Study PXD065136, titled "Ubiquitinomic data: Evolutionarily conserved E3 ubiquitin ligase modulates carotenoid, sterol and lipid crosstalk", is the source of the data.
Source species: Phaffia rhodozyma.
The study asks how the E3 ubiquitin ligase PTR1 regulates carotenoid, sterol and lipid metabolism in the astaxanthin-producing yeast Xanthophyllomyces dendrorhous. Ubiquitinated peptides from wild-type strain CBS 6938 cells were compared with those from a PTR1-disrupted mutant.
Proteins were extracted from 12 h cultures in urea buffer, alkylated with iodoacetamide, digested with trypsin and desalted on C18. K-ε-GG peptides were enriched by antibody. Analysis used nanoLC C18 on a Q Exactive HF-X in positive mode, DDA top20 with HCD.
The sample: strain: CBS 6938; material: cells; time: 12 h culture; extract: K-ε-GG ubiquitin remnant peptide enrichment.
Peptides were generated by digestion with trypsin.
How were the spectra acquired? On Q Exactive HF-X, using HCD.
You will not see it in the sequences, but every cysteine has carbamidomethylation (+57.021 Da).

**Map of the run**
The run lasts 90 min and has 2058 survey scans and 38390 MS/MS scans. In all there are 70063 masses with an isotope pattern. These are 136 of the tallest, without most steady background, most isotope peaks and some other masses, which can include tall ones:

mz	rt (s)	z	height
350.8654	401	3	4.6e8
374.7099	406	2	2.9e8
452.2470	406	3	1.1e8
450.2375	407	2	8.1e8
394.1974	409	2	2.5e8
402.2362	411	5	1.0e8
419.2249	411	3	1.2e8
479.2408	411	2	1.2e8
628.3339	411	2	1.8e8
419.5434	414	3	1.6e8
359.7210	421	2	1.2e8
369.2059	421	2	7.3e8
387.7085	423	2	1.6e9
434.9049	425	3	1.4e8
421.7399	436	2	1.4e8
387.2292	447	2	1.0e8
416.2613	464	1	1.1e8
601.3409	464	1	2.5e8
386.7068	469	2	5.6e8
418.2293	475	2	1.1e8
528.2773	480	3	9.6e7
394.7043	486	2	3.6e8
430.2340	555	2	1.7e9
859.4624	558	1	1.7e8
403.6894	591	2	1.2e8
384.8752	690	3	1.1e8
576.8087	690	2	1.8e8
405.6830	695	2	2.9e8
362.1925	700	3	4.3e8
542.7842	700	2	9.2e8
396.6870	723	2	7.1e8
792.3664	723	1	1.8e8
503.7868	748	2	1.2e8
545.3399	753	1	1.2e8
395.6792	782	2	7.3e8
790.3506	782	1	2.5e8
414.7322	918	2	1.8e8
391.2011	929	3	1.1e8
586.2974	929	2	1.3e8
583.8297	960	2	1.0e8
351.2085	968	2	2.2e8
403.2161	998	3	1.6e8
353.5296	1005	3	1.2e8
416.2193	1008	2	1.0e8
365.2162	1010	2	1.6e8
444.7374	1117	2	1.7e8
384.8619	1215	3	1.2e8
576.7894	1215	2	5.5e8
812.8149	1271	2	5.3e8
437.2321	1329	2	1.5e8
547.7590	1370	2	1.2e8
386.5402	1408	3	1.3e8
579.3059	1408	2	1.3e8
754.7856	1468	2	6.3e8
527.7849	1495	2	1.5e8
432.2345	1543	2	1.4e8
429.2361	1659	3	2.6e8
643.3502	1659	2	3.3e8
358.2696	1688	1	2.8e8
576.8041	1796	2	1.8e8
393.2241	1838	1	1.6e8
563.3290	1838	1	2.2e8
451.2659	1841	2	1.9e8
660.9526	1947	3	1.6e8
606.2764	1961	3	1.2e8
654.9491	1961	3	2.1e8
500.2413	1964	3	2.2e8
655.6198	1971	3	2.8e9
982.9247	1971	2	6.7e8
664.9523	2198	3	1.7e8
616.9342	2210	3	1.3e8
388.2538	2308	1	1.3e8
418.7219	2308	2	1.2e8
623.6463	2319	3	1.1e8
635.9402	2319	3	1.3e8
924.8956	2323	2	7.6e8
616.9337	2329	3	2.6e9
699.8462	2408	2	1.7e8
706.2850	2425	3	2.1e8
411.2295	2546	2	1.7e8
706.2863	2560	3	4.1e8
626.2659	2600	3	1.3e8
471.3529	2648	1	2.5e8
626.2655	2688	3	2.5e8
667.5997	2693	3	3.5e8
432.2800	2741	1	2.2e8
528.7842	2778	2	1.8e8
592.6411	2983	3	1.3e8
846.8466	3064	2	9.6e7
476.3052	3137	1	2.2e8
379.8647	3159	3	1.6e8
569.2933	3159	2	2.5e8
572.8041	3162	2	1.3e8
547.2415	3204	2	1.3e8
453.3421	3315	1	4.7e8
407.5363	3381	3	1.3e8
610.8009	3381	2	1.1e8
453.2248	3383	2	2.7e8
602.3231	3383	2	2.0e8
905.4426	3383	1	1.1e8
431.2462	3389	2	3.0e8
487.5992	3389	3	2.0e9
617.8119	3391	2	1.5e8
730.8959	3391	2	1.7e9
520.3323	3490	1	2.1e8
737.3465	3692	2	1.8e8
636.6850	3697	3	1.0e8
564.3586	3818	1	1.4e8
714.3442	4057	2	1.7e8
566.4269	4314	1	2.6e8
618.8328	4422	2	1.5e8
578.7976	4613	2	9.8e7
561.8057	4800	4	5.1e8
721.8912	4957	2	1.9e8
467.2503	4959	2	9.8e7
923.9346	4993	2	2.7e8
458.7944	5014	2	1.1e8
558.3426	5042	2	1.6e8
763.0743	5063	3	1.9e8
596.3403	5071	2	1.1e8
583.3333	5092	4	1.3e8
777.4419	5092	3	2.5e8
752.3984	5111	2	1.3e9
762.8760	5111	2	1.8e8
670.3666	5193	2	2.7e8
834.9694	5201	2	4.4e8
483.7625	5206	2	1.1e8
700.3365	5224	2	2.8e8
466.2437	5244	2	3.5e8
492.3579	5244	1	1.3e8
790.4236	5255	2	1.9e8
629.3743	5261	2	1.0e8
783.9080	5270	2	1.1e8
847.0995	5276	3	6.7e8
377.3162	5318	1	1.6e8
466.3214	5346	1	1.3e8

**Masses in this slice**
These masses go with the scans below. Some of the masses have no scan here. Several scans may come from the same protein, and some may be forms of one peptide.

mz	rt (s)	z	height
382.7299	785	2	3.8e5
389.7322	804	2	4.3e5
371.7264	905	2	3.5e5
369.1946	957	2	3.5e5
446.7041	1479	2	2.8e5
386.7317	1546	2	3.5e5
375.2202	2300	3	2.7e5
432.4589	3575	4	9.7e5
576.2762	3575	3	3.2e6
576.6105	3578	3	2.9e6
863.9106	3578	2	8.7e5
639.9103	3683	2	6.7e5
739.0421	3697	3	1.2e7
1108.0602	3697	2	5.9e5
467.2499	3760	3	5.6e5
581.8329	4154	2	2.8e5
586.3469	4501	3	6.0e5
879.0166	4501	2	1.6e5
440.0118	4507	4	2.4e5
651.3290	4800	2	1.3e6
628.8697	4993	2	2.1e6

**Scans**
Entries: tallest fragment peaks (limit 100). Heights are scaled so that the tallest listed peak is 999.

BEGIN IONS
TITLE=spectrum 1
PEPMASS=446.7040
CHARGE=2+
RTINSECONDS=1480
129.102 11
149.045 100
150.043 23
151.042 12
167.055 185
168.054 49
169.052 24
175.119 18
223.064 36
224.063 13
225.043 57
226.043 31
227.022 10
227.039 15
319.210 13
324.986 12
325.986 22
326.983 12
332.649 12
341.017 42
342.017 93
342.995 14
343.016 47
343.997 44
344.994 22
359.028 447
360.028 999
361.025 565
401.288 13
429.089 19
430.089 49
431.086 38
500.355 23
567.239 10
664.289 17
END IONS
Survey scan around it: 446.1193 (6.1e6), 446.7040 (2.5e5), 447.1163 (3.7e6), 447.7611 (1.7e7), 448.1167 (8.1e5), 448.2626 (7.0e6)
Assigned peaks:
y(1)	175.119
y(5)	664.289
y(5) 2+	332.649
y(4)	567.239
Best candidate: IDPTMCR
Probability correct: 55%

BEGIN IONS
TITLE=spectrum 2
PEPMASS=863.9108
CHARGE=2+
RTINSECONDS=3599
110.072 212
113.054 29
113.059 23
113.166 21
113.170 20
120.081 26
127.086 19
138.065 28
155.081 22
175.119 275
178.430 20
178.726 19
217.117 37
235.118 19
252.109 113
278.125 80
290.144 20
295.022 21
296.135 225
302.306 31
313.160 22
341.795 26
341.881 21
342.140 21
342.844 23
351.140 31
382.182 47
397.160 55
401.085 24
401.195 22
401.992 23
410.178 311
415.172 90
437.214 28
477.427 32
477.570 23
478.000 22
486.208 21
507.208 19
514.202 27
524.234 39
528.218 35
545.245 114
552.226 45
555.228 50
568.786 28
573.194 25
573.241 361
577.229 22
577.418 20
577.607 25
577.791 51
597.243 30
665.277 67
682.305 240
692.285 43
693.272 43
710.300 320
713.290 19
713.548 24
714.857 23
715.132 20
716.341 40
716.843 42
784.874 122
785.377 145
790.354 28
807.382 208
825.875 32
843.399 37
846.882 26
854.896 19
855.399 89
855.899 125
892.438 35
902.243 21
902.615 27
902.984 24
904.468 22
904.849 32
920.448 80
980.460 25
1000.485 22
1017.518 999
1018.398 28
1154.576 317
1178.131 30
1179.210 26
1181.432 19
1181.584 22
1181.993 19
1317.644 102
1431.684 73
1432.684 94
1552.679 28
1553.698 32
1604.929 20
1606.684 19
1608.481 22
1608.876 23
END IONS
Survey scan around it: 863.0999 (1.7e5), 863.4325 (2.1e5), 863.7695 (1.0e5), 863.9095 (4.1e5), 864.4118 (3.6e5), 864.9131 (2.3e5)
Assigned peaks:
y(8)	1017.518
b(5)	573.241
b(6)	710.300
y(9)	1154.576
b(4)	410.178
y(1)	175.119
a(6)	682.305
b(3)	296.135
immonium H	110.072
y(6)	807.382
y(12) 2+ isotope	785.377
p-NH3 2+ isotope	855.899
y(12) 2+	784.874
a(5)	545.245
int(HN)	252.109
y(10)	1317.644
y(11) isotope	1432.684
int(HNY)	415.172
p-NH3 2+	855.399
b(3)-H2O	278.125
y(11)	1431.684
y(9) 2+	577.791
b(5)-H2O	555.228
a(4)	382.182
b(6)-NH3	693.272
b(6)-H2O	692.285
y(11) 2+ isotope	716.843
y(11) 2+	716.341
y(4)	597.243
y(6)-NH3	790.354
y(3)	437.214
y(9)-H2O 2+	568.786
immonium F	120.081
y(8)-NH3	1000.485
int(AHNY)	486.208
y(2)	290.144
p-H2O 2+	854.896
int(HP)	235.118
Best candidate: SAHNYHPLPICFDR
Probability correct: 99%

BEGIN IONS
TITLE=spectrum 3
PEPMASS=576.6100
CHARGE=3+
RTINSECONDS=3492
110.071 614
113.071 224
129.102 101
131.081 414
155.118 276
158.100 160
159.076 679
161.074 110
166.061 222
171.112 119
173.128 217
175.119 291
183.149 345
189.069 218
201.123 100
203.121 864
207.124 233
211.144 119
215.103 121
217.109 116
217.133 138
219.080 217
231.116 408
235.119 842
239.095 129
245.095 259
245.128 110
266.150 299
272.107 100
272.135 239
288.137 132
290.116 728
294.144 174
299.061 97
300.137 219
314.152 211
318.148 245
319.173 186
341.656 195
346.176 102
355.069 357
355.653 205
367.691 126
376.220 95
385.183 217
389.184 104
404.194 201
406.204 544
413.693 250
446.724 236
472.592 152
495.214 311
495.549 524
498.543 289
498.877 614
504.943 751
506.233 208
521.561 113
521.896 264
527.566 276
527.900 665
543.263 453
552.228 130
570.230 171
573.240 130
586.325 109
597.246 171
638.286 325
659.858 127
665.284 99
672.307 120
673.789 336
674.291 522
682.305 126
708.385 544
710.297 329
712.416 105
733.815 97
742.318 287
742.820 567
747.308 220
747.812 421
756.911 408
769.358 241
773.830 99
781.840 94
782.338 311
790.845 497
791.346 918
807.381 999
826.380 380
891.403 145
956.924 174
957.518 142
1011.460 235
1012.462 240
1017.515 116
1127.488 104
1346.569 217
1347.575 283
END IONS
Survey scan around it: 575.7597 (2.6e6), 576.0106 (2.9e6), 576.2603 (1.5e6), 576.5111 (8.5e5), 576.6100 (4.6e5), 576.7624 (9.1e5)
Assigned peaks:
y(6)	807.381
b(2)	159.076
immonium H	110.071
a(2)	131.081
b(6)	710.297
y(1)	175.119
y(2)-H2O	272.135
b(6) 2+	355.653
y(6) 2+	404.194
y(4)	597.246
b(5)	573.240
a(6)	682.305
y(8)	1017.515
Best candidate: SAHNYHPLPICFDR as its M+1 isotope
Probability correct: 65%

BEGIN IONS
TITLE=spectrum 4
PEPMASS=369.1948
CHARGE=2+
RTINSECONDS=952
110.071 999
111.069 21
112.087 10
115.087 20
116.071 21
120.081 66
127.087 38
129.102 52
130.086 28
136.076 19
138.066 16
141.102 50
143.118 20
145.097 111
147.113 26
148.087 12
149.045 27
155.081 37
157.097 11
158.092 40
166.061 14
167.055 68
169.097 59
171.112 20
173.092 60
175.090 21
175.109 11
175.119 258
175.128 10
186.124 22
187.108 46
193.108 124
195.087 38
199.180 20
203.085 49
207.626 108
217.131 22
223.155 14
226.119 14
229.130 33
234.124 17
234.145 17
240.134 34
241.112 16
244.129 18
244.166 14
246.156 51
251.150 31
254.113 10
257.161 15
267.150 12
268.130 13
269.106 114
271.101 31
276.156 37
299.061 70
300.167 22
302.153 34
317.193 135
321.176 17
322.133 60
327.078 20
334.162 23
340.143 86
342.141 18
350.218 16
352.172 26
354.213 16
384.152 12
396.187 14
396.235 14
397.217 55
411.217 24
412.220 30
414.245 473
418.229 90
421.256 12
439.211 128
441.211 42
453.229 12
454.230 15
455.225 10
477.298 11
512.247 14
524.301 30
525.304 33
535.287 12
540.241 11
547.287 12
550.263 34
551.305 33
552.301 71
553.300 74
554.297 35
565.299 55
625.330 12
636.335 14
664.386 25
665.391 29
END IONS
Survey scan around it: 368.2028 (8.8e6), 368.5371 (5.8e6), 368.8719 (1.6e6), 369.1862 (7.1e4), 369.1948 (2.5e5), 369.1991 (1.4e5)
Assigned peaks:
a(2)	145.097
y(4)	418.229
immonium F	120.081
b(2)	173.092
y(5)	565.299
y(1)-H2O	129.102
b(2)-H2O	155.081
b(3)-H2O	302.153
y(1)-NH3	130.086
y(1)	147.113
y(3)	321.176
y(2)	234.145
y(6)	636.335
y(5)-H2O	547.287
Best candidate: TAFPSSK
Probability correct: 90%
Likely co-fragmented peptide: HMAVLHPAAR/3 at m/z 368.20, with y(1) 175.119, y(2) 246.156, b(2) 269.106, y(3) 317.193, b(3) 340.143, y(4) 414.245, b(4) 439.211, y(5) 551.305, y(6) 664.386

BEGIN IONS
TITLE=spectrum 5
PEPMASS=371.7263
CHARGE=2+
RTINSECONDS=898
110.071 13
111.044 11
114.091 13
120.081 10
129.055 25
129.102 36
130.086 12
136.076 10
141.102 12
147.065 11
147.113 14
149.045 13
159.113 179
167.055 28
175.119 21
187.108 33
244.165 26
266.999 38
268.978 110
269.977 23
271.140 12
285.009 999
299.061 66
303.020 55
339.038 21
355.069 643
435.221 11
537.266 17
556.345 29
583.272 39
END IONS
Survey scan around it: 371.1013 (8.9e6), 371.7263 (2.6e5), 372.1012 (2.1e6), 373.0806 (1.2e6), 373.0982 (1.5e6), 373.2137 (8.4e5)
Assigned peaks:
a(2)	159.113
y(1)-H2O	129.102
b(2)	187.108
y(5)	556.345
y(2)	244.165
y(1)	147.113
y(1)-NH3	130.086
Best candidate: SVAIQPK
Probability correct: 35%

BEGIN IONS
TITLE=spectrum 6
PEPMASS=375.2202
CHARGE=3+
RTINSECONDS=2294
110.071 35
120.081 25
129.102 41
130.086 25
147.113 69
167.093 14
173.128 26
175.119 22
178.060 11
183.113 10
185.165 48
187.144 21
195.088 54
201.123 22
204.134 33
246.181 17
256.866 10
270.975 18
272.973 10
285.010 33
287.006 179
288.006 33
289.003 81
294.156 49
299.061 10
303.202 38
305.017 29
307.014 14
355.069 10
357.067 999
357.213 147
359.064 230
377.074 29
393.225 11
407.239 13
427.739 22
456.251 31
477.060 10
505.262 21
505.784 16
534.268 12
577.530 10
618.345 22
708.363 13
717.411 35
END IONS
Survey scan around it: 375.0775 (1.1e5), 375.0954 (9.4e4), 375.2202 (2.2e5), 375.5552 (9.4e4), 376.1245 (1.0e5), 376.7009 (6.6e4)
Assigned peaks:
y(1)	147.113
a(2)	185.165
y(1)-H2O	129.102
y(3)	303.202
y(7)	717.411
immonium H	110.071
y(2)	204.134
y(9) 2+	456.251
y(1)-NH3	130.086
y(8) 2+	427.739
y(6)	618.345
y(5)	505.262
y(10) 2+	505.784
b(4)	407.239
Best candidate: LVGHVLSDVGK
Probability correct: 99%

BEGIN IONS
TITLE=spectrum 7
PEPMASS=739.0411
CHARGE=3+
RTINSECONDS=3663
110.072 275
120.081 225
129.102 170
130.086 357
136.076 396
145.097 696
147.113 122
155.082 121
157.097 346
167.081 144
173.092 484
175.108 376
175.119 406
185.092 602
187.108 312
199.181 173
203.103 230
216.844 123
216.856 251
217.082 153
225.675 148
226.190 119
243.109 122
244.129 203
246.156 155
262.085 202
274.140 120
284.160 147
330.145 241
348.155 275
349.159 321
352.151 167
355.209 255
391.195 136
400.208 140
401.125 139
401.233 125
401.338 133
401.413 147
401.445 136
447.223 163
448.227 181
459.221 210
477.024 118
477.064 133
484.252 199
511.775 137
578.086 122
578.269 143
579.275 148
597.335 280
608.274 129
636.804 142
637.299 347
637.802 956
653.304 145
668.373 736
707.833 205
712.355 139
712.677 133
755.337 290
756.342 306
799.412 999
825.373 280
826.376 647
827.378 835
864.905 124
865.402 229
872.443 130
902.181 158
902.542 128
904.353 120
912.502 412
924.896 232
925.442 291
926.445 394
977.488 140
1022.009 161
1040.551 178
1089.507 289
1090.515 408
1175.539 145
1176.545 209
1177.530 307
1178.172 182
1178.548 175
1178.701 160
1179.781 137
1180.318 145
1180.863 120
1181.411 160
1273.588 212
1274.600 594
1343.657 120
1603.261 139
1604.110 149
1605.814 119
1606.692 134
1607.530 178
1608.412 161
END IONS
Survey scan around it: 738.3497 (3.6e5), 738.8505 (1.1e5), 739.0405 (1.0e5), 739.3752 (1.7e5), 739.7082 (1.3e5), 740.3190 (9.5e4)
Assigned peaks:
y(7)	799.412
y(6)	668.373
a(2)	145.097
b(2)	173.092
y(8)	912.502
y(1)-NH3	130.086
y(5)	597.335
immonium H	110.072
y(3)	355.209
int(TDK(gg))	459.221
b(10) isotope	1176.545
y(4)	484.252
y(9)	1040.551
y(1)-H2O	129.102
y(17) 2+	1022.009
b(10)-H2O 2+	579.275
b(10)	1175.539
y(7) 2+	400.208
y(9)-H2O 2+	511.775
b(7)	872.443
y(1)	147.113
b(2)-H2O	155.082
b(3)	274.140
y(12)	1343.657
Best candidate: TATDK(gg)QLSSEQIMALEHAK
Probability correct: 99%

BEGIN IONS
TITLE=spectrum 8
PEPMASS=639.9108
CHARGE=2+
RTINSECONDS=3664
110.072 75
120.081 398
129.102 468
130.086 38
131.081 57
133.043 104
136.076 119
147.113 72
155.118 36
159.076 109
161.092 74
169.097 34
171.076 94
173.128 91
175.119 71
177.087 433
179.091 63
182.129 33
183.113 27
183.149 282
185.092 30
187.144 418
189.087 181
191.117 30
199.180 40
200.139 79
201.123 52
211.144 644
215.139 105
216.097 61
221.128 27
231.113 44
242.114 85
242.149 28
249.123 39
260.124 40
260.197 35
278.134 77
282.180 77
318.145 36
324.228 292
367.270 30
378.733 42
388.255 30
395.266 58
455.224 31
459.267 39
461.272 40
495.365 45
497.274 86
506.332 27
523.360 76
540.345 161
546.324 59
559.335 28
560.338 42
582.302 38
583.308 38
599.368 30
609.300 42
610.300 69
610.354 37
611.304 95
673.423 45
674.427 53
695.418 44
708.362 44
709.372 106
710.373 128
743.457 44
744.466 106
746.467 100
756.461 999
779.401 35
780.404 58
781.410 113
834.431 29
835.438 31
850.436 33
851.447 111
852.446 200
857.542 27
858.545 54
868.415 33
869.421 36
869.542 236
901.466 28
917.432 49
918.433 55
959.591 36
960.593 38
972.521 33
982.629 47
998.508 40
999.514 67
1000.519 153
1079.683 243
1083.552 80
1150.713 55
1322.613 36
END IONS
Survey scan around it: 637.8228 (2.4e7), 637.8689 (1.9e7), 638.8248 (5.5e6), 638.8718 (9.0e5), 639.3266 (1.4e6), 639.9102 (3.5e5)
Assigned peaks:
y(7)	756.461
y(1)-H2O	129.102
int(PII)	324.228
y(10)	1079.683
y(8)	869.542
y(10) 2+	540.345
int(PISAQ)	497.274
b(2)	200.139
int(API)	282.180
b(5)	523.360
y(1)	147.113
y(5)	546.324
int(APII)	395.266
y(11)	1150.713
y(9)	982.629
a(5)	495.365
y(7) 2+	378.733
y(1)-NH3	130.086
int(PISAQL)	610.354
y(2)	260.197
b(2)-H2O	182.129
y(3)	388.255
b(2)-NH3	183.113
b(5)-NH3	506.332
Best candidate: KAPIIPISAQLK
Probability correct: 99%

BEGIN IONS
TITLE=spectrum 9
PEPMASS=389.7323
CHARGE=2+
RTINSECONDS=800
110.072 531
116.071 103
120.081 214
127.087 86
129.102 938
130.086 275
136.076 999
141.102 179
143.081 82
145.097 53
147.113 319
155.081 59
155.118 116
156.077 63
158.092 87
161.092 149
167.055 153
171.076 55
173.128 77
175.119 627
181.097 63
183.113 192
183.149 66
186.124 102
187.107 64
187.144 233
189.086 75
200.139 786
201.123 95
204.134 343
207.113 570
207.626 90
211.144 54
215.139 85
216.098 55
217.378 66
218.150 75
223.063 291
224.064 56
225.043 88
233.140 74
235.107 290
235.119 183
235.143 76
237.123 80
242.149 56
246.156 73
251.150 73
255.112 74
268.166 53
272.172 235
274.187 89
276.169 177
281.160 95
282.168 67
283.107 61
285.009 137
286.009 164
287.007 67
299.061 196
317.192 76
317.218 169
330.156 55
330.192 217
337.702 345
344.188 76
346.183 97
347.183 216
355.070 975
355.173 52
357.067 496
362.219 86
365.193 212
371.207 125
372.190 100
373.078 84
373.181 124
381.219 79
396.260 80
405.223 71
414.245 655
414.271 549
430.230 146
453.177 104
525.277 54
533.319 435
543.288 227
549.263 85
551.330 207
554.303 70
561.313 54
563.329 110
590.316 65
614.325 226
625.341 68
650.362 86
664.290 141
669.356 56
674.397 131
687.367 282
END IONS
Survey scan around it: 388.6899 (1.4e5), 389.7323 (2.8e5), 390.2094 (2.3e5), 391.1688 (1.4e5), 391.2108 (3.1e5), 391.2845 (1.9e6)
Assigned peaks:
y(1)-H2O	129.102
a(2)	200.139
y(4)	414.271
immonium H	110.072
y(2)	204.134
y(1)	147.113
y(1)-NH3	130.086
b(3)-H2O	347.183
b(3)	365.193
y(5)	551.330
y(5) 2+	276.169
y(3)	317.218
y(2)-H2O	186.124
y(4)-H2O	396.260
p-NH3 2+	381.219
int(HPLG)	405.223
y(2)-NH3	187.107
int(PLG)	268.166
Best candidate: NIHPLGK
Probability correct: 85%

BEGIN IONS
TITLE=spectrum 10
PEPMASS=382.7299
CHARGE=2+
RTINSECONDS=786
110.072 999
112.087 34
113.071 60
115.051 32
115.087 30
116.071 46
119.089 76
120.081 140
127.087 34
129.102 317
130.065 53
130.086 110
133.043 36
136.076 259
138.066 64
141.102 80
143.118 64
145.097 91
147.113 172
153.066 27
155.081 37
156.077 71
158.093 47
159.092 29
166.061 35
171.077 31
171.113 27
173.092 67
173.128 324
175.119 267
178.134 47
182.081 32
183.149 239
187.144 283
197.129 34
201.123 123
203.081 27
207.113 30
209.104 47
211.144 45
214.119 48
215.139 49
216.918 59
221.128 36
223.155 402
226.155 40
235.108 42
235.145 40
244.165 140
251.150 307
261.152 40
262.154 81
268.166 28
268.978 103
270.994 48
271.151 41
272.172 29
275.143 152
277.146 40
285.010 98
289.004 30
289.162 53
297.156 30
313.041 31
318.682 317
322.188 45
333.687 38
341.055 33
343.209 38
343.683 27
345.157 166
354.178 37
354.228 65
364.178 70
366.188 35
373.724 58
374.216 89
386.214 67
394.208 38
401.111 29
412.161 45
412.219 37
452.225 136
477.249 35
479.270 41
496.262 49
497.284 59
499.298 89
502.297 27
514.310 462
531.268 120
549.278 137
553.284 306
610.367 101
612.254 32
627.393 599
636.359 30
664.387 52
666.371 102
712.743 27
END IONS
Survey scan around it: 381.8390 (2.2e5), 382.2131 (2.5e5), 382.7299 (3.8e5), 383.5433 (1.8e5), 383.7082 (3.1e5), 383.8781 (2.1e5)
Assigned peaks:
immonium H	110.072
y(6)	627.393
y(5)	514.310
a(2)	223.155
y(1)-H2O	129.102
b(2)	251.150
y(1)	147.113
y(2)	244.165
y(1)-NH3	130.086
y(6)-NH3	610.367
p-NH3 2+	374.216
y(5)-NH3	497.284
p-H2O 2+	373.724
int(GGR)	271.151
y(2)-H2O	226.155
b(5) 2+	261.152
immonium R-NH3	112.087
Best candidate: HLGGRPK
Probability correct: 70%

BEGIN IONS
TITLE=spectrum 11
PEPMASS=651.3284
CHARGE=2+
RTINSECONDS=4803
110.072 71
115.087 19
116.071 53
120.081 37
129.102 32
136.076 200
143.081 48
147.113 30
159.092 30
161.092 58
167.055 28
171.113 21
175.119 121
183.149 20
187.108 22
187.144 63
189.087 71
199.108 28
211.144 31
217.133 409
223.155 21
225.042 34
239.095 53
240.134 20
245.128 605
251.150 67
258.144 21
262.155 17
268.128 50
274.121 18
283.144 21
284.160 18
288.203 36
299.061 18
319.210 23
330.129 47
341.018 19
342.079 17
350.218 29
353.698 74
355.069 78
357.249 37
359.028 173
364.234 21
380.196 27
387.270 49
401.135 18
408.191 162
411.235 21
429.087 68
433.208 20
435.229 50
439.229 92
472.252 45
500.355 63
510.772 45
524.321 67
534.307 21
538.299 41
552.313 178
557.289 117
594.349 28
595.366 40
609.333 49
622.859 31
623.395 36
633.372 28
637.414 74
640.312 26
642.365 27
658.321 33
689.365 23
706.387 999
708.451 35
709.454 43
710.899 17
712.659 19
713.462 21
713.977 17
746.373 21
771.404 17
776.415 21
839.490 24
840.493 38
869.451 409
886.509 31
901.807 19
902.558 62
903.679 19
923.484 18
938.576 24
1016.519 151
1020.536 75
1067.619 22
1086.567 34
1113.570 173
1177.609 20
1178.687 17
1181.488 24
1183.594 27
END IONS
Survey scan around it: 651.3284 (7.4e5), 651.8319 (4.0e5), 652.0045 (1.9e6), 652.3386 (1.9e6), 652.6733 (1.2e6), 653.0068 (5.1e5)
Assigned peaks:
y(6)	706.387
y(7)	869.451
immonium Y	136.076
y(9)	1113.570
int(PFY)	408.191
y(8)	1016.519
y(1)	175.119
y(9) 2+	557.289
y(6) 2+	353.698
b(2)	189.087
a(2)	161.092
b(3)-H2O	268.128
y(7) 2+	435.229
y(5)	609.333
y(4)	538.299
immonium F	120.081
y(2)	288.203
y(6)-NH3	689.365
a(3)	258.144
b(4)	433.208
Best candidate: STPFYPASYIR
Probability correct: 99%
Likely co-fragmented peptide: TPSVAAMIYPFGGHHIQK/3 at m/z 652.01, with y(1) 147.113, b(2) 199.108, b(7) 658.321, b(8) 771.404, y(7) 776.415, y(8) 923.484, y(9) 1020.536, y(10) 1183.594

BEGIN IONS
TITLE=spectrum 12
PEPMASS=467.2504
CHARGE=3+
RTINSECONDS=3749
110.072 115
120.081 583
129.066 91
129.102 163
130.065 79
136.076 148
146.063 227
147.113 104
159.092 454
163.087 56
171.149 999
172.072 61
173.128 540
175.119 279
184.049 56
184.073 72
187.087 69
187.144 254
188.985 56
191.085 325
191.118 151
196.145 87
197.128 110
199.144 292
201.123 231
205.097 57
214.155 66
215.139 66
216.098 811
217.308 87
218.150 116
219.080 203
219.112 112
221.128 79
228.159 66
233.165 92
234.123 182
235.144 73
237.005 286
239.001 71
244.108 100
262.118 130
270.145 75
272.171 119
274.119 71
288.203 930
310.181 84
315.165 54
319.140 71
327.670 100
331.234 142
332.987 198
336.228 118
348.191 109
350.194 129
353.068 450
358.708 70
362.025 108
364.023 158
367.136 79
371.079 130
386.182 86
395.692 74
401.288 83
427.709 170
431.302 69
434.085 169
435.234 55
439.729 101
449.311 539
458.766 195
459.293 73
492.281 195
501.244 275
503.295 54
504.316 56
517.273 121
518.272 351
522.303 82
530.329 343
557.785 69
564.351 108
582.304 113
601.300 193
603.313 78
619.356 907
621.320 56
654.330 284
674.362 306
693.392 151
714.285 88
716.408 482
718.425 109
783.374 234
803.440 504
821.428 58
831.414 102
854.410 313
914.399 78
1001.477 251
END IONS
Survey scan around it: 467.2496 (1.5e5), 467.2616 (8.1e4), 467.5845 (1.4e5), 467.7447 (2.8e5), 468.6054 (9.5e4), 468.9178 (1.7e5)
Assigned peaks:
a(2)	171.149
y(2)	288.203
immonium F	120.081
y(7)	854.410
b(2)	199.144
y(5)	654.330
y(1)	175.119
y(8) 2+	501.244
y(8)	1001.477
y(6)	783.374
y(10) 2+	601.300
y(7) 2+	427.709
y(4)	517.273
immonium H	110.072
int(SLF)	348.191
y(5) 2+	327.670
int(HND)	367.136
y(9) 2+	557.785
Best candidate: VVSLFAEHNDLR
Probability correct: 99%

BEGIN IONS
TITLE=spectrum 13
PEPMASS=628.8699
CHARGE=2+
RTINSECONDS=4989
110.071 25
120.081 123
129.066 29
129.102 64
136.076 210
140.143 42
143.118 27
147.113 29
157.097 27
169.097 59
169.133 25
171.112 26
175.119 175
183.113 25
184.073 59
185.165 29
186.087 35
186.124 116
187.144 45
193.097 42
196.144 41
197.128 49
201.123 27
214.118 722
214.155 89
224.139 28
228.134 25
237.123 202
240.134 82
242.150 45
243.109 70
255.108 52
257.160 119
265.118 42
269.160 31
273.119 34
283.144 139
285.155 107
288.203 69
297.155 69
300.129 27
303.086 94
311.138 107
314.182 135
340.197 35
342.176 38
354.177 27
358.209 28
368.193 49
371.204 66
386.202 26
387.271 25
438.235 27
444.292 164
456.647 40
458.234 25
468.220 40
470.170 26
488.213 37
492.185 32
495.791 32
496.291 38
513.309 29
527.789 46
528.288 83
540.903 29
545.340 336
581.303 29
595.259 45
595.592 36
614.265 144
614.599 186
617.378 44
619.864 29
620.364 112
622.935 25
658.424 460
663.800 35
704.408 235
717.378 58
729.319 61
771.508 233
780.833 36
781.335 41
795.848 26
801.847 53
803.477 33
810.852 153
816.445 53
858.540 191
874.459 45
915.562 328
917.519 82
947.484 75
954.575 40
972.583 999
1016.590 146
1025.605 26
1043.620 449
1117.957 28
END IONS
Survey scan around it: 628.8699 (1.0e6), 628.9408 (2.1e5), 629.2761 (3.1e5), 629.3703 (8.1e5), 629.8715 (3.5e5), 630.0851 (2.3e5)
Assigned peaks:
y(10)	972.583
b(3)	214.118
y(6)	658.424
y(11)	1043.620
y(5)	545.340
y(9)	915.562
y(7)	771.508
y(8)	858.540
y(1)	175.119
y(4)	444.292
a(5)	314.182
a(4)	257.160
a(3)	186.124
b(4)	285.155
y(2)	288.203
int(GV-CO)	129.102
b(7)-H2O	468.220
y(10)-H2O	954.575
b(5)	342.176
int(AGG)	186.087
int(AGGS)	273.119
int(AG)	129.066
y(11)-H2O 2+	513.309
p-H2O 2+	619.864
b(8)-H2O	581.303
int(GV)	157.097
int(VA-CO)	143.118
int(SI)	201.123
int(VA)	171.112
y(11)-H2O	1025.605
int(SI-H2O)	183.113
int(GVA)	228.134
y(3)	387.271
Best candidate: GGVAGGSILTGVLR
Probability correct: 99%

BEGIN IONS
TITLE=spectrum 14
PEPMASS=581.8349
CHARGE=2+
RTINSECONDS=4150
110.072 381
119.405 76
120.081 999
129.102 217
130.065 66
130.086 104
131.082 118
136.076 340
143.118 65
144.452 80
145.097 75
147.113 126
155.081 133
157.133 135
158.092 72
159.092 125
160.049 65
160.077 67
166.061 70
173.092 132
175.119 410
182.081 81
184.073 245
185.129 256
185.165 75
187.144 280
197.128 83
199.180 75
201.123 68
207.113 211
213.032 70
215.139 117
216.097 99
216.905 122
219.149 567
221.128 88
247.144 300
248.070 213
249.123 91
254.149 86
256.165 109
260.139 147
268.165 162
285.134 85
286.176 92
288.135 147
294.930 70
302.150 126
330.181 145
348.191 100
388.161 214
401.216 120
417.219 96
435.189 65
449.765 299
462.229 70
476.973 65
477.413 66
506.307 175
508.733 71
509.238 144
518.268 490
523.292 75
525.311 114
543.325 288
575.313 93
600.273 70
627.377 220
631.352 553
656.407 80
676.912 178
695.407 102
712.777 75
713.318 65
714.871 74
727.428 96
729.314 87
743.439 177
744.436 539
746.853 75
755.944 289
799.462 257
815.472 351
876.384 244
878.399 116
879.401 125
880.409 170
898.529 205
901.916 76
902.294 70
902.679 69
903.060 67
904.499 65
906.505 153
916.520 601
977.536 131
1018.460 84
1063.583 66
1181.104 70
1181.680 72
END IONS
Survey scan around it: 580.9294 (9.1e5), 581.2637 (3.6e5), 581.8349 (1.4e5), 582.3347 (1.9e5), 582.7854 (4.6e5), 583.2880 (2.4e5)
Assigned peaks:
immonium F	120.081
y(8)	916.520
a(2)	219.149
y(5)	631.352
y(6)	744.436
y(4)	518.268
y(1)	175.119
y(7)	815.472
b(2)	247.144
int(TAL-H2O)	268.165
b(3)-H2O	330.181
b(4)-H2O	401.216
b(3)	348.191
y(3)	417.219
int(TAL)	286.176
y(9)-H2O 2+	523.292
y(1)-NH3	158.092
y(9)	1063.583
Best candidate: VFTALLTQNR
Probability correct: 99%

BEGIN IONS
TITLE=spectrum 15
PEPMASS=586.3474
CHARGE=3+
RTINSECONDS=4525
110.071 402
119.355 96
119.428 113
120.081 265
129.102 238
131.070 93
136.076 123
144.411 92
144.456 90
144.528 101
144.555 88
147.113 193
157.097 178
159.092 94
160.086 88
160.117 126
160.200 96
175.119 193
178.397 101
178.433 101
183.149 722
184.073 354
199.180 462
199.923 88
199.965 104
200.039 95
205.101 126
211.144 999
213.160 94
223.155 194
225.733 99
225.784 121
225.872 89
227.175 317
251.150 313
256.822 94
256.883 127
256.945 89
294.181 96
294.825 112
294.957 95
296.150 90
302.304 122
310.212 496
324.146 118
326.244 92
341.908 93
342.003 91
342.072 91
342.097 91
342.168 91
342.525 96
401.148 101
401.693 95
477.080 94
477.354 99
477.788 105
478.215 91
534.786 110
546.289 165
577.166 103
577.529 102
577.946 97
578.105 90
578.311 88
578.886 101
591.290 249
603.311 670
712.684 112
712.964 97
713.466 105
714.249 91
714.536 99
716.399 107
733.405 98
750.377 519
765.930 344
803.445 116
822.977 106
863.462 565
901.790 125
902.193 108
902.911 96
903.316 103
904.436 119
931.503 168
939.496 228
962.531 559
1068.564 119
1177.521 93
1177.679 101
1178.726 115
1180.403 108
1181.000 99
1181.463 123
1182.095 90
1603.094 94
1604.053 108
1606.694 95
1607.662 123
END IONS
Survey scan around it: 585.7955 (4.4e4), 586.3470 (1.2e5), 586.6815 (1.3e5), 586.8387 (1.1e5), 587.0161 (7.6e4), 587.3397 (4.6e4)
Assigned peaks:
y(10) 2+	603.311
int(VLP)	310.212
a(2)	199.180
immonium H	110.071
y(13) 2+	765.930
b(2)	227.175
y(5)	591.290
y(1)	175.119
y(8)	931.503
y(9)	1068.564
y(7)	803.445
y(9) 2+	534.786
y(12) 2+	716.399
b(3)	326.244
y(5) 2+	296.150
Best candidate: ILVILHHQVLPSMTR
Probability correct: 99%

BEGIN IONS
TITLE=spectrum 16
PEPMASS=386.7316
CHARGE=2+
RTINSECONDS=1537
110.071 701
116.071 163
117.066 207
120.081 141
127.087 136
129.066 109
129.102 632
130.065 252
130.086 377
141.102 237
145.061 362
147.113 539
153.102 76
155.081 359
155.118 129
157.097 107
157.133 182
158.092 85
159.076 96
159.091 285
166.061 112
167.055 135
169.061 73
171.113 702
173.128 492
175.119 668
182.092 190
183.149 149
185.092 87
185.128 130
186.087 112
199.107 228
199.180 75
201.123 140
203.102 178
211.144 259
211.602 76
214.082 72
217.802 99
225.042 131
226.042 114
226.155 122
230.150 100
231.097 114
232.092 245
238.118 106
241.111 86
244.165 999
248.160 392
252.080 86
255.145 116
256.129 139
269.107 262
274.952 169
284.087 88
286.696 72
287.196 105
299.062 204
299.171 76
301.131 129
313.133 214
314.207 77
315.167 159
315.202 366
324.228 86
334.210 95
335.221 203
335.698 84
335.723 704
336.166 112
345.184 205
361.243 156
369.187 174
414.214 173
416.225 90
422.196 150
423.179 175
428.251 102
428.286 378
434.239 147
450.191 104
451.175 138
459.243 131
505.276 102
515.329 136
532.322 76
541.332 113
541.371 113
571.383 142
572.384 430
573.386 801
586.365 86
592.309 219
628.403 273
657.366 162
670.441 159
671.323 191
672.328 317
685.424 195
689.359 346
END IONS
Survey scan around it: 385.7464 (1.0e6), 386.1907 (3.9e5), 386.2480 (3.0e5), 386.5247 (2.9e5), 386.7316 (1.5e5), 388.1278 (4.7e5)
Assigned peaks:
y(2)	244.165
y(1)-H2O	129.102
y(1)	147.113
y(4)	428.286
y(1)-NH3	130.086
y(3)	315.202
b(2)	145.061
y(6)	628.403
b(3)	232.092
a(2)	117.066
y(7)	685.424
y(2)-H2O	226.155
y(5)	541.371
y(7)-H2O 2+	334.210
int(SLL)	314.207
b(3)-H2O	214.082
Best candidate: SGSLLAPK
Probability correct: 99%

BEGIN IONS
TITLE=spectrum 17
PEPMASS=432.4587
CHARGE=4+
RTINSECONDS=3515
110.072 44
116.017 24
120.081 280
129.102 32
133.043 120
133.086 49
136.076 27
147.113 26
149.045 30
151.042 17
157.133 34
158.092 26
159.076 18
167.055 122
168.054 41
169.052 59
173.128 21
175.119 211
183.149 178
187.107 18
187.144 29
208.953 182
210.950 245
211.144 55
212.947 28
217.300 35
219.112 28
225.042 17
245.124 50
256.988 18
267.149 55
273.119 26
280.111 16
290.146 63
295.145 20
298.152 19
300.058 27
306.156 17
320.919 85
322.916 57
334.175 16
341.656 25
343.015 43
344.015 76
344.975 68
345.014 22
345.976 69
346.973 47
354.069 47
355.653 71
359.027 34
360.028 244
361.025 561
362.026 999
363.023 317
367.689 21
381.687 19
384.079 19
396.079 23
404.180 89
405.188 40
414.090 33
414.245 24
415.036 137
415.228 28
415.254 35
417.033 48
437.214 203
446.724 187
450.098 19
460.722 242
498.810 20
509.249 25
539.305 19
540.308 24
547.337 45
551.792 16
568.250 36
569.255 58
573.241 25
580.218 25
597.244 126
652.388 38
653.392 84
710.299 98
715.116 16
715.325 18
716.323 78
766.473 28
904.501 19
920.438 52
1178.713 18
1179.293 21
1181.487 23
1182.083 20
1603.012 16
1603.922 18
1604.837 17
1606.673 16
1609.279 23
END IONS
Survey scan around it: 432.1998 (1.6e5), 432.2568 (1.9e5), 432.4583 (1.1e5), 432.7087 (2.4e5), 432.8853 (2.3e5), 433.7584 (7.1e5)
The same neutral mass as scan 2, in a different charge state. Recurring here: scan 2's b(5), b(6), y(1), y(2), y(3) and y(4).
Assigned peaks:
immonium F	120.081
b(8) 2+	460.722
y(1)	175.119
y(3)	437.214
y(4)	597.244
immonium C(cam)	133.043
b(6)	710.299
b(7) 2+	404.180
b(6) 2+	355.653
y(2)	290.146
b(8)	920.438
immonium H	110.072
y(3) 2+	219.112
immonium Y	136.076
y(2)-NH3	273.119
y(1)-NH3	158.092
y(4)-NH3	580.218
b(9) 2+	509.249
b(5)	573.241
b(2)	159.076
Best candidate: SAHNYHPLPICFDR
Probability correct: 99%

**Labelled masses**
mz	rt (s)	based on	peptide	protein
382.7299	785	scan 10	HLGGRPK (uncertain)	-
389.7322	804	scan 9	NIHPLGK	glutathione transferase (A0A0F7SYI4)
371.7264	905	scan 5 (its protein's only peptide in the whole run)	SVAIQPK (only a guess)	Signal peptidase complex subunit 1 (A0A0F7SHZ8), if the peptide is right (rests on one peptide)
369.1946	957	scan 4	TAFPSSK	2-(3-amino-3-carboxypropyl)histidine synthase subunit 1 (A0A0F7SN66)
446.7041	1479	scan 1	IDPTMCR (uncertain)	Eukaryotic translation initiation factor 2 subunit gamma (A0A0F7SUW6), if the peptide is right
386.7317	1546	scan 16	SGSLLAPK	glutathione transferase (A0A0F7SYI4)
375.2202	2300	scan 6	LVGHVLSDVGK	Eukaryotic translation initiation factor 2 subunit gamma (A0A0F7SUW6)
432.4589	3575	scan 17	SAHNYHPLPICFDR	Ornithine aminotransferase (A0A0F7SRA4)
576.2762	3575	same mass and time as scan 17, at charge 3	SAHNYHPLPICFDR	Ornithine aminotransferase (A0A0F7SRA4)
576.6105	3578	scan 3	SAHNYHPLPICFDR as its M+1 isotope (uncertain)	Ornithine aminotransferase (A0A0F7SRA4), if the peptide is right
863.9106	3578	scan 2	SAHNYHPLPICFDR	Ornithine aminotransferase (A0A0F7SRA4)
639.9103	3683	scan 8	KAPIIPISAQLK	Eukaryotic translation initiation factor 2 subunit gamma (A0A0F7SUW6)
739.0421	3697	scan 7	TATDK(gg)QLSSEQIMALEHAK	Ornithine aminotransferase (A0A0F7SRA4)
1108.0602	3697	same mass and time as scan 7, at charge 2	TATDK(gg)QLSSEQIMALEHAK	Ornithine aminotransferase (A0A0F7SRA4)
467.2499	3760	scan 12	VVSLFAEHNDLR	Eukaryotic translation initiation factor 2 subunit gamma (A0A0F7SUW6)
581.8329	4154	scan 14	VFTALLTQNR	Predicted nucleolar protein involved in ribosome biogenesis (A0A0F7SHQ1)
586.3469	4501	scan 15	ILVILHHQVLPSMTR	Predicted nucleolar protein involved in ribosome biogenesis (A0A0F7SHQ1)
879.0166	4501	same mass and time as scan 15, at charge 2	ILVILHHQVLPSMTR	Predicted nucleolar protein involved in ribosome biogenesis (A0A0F7SHQ1)
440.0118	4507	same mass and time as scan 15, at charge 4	ILVILHHQVLPSMTR	Predicted nucleolar protein involved in ribosome biogenesis (A0A0F7SHQ1)
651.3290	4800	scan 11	STPFYPASYIR	Predicted nucleolar protein involved in ribosome biogenesis (A0A0F7SHQ1)
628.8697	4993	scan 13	GGVAGGSILTGVLR	Eukaryotic translation initiation factor 2 subunit gamma (A0A0F7SUW6)

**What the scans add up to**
- Scans 2, 7 and 17: 2 peptides of Ornithine aminotransferase (A0A0F7SRA4, Phaffia rhodozyma). These scans cover residues 2-34 of its 450 residues. Scan 3 may belong here too.
- Scans 6, 8, 12 and 13: 4 peptides of Eukaryotic translation initiation factor 2 subunit gamma (A0A0F7SUW6, Phaffia rhodozyma). These scans cover residues 215-226, 273-286, 315-326 and 350-360 of its 467 residues. Scan 1 may belong here too.
- Scans 9 and 16: 2 peptides of glutathione transferase (A0A0F7SYI4, Phaffia rhodozyma). These scans cover residues 38-45 and 49-55 of its 244 residues.
- Scans 11, 14 and 15: 3 peptides of Predicted nucleolar protein involved in ribosome biogenesis (A0A0F7SHQ1, Phaffia rhodozyma). These scans cover residues 74-83, 173-183 and 402-416 of its 688 residues.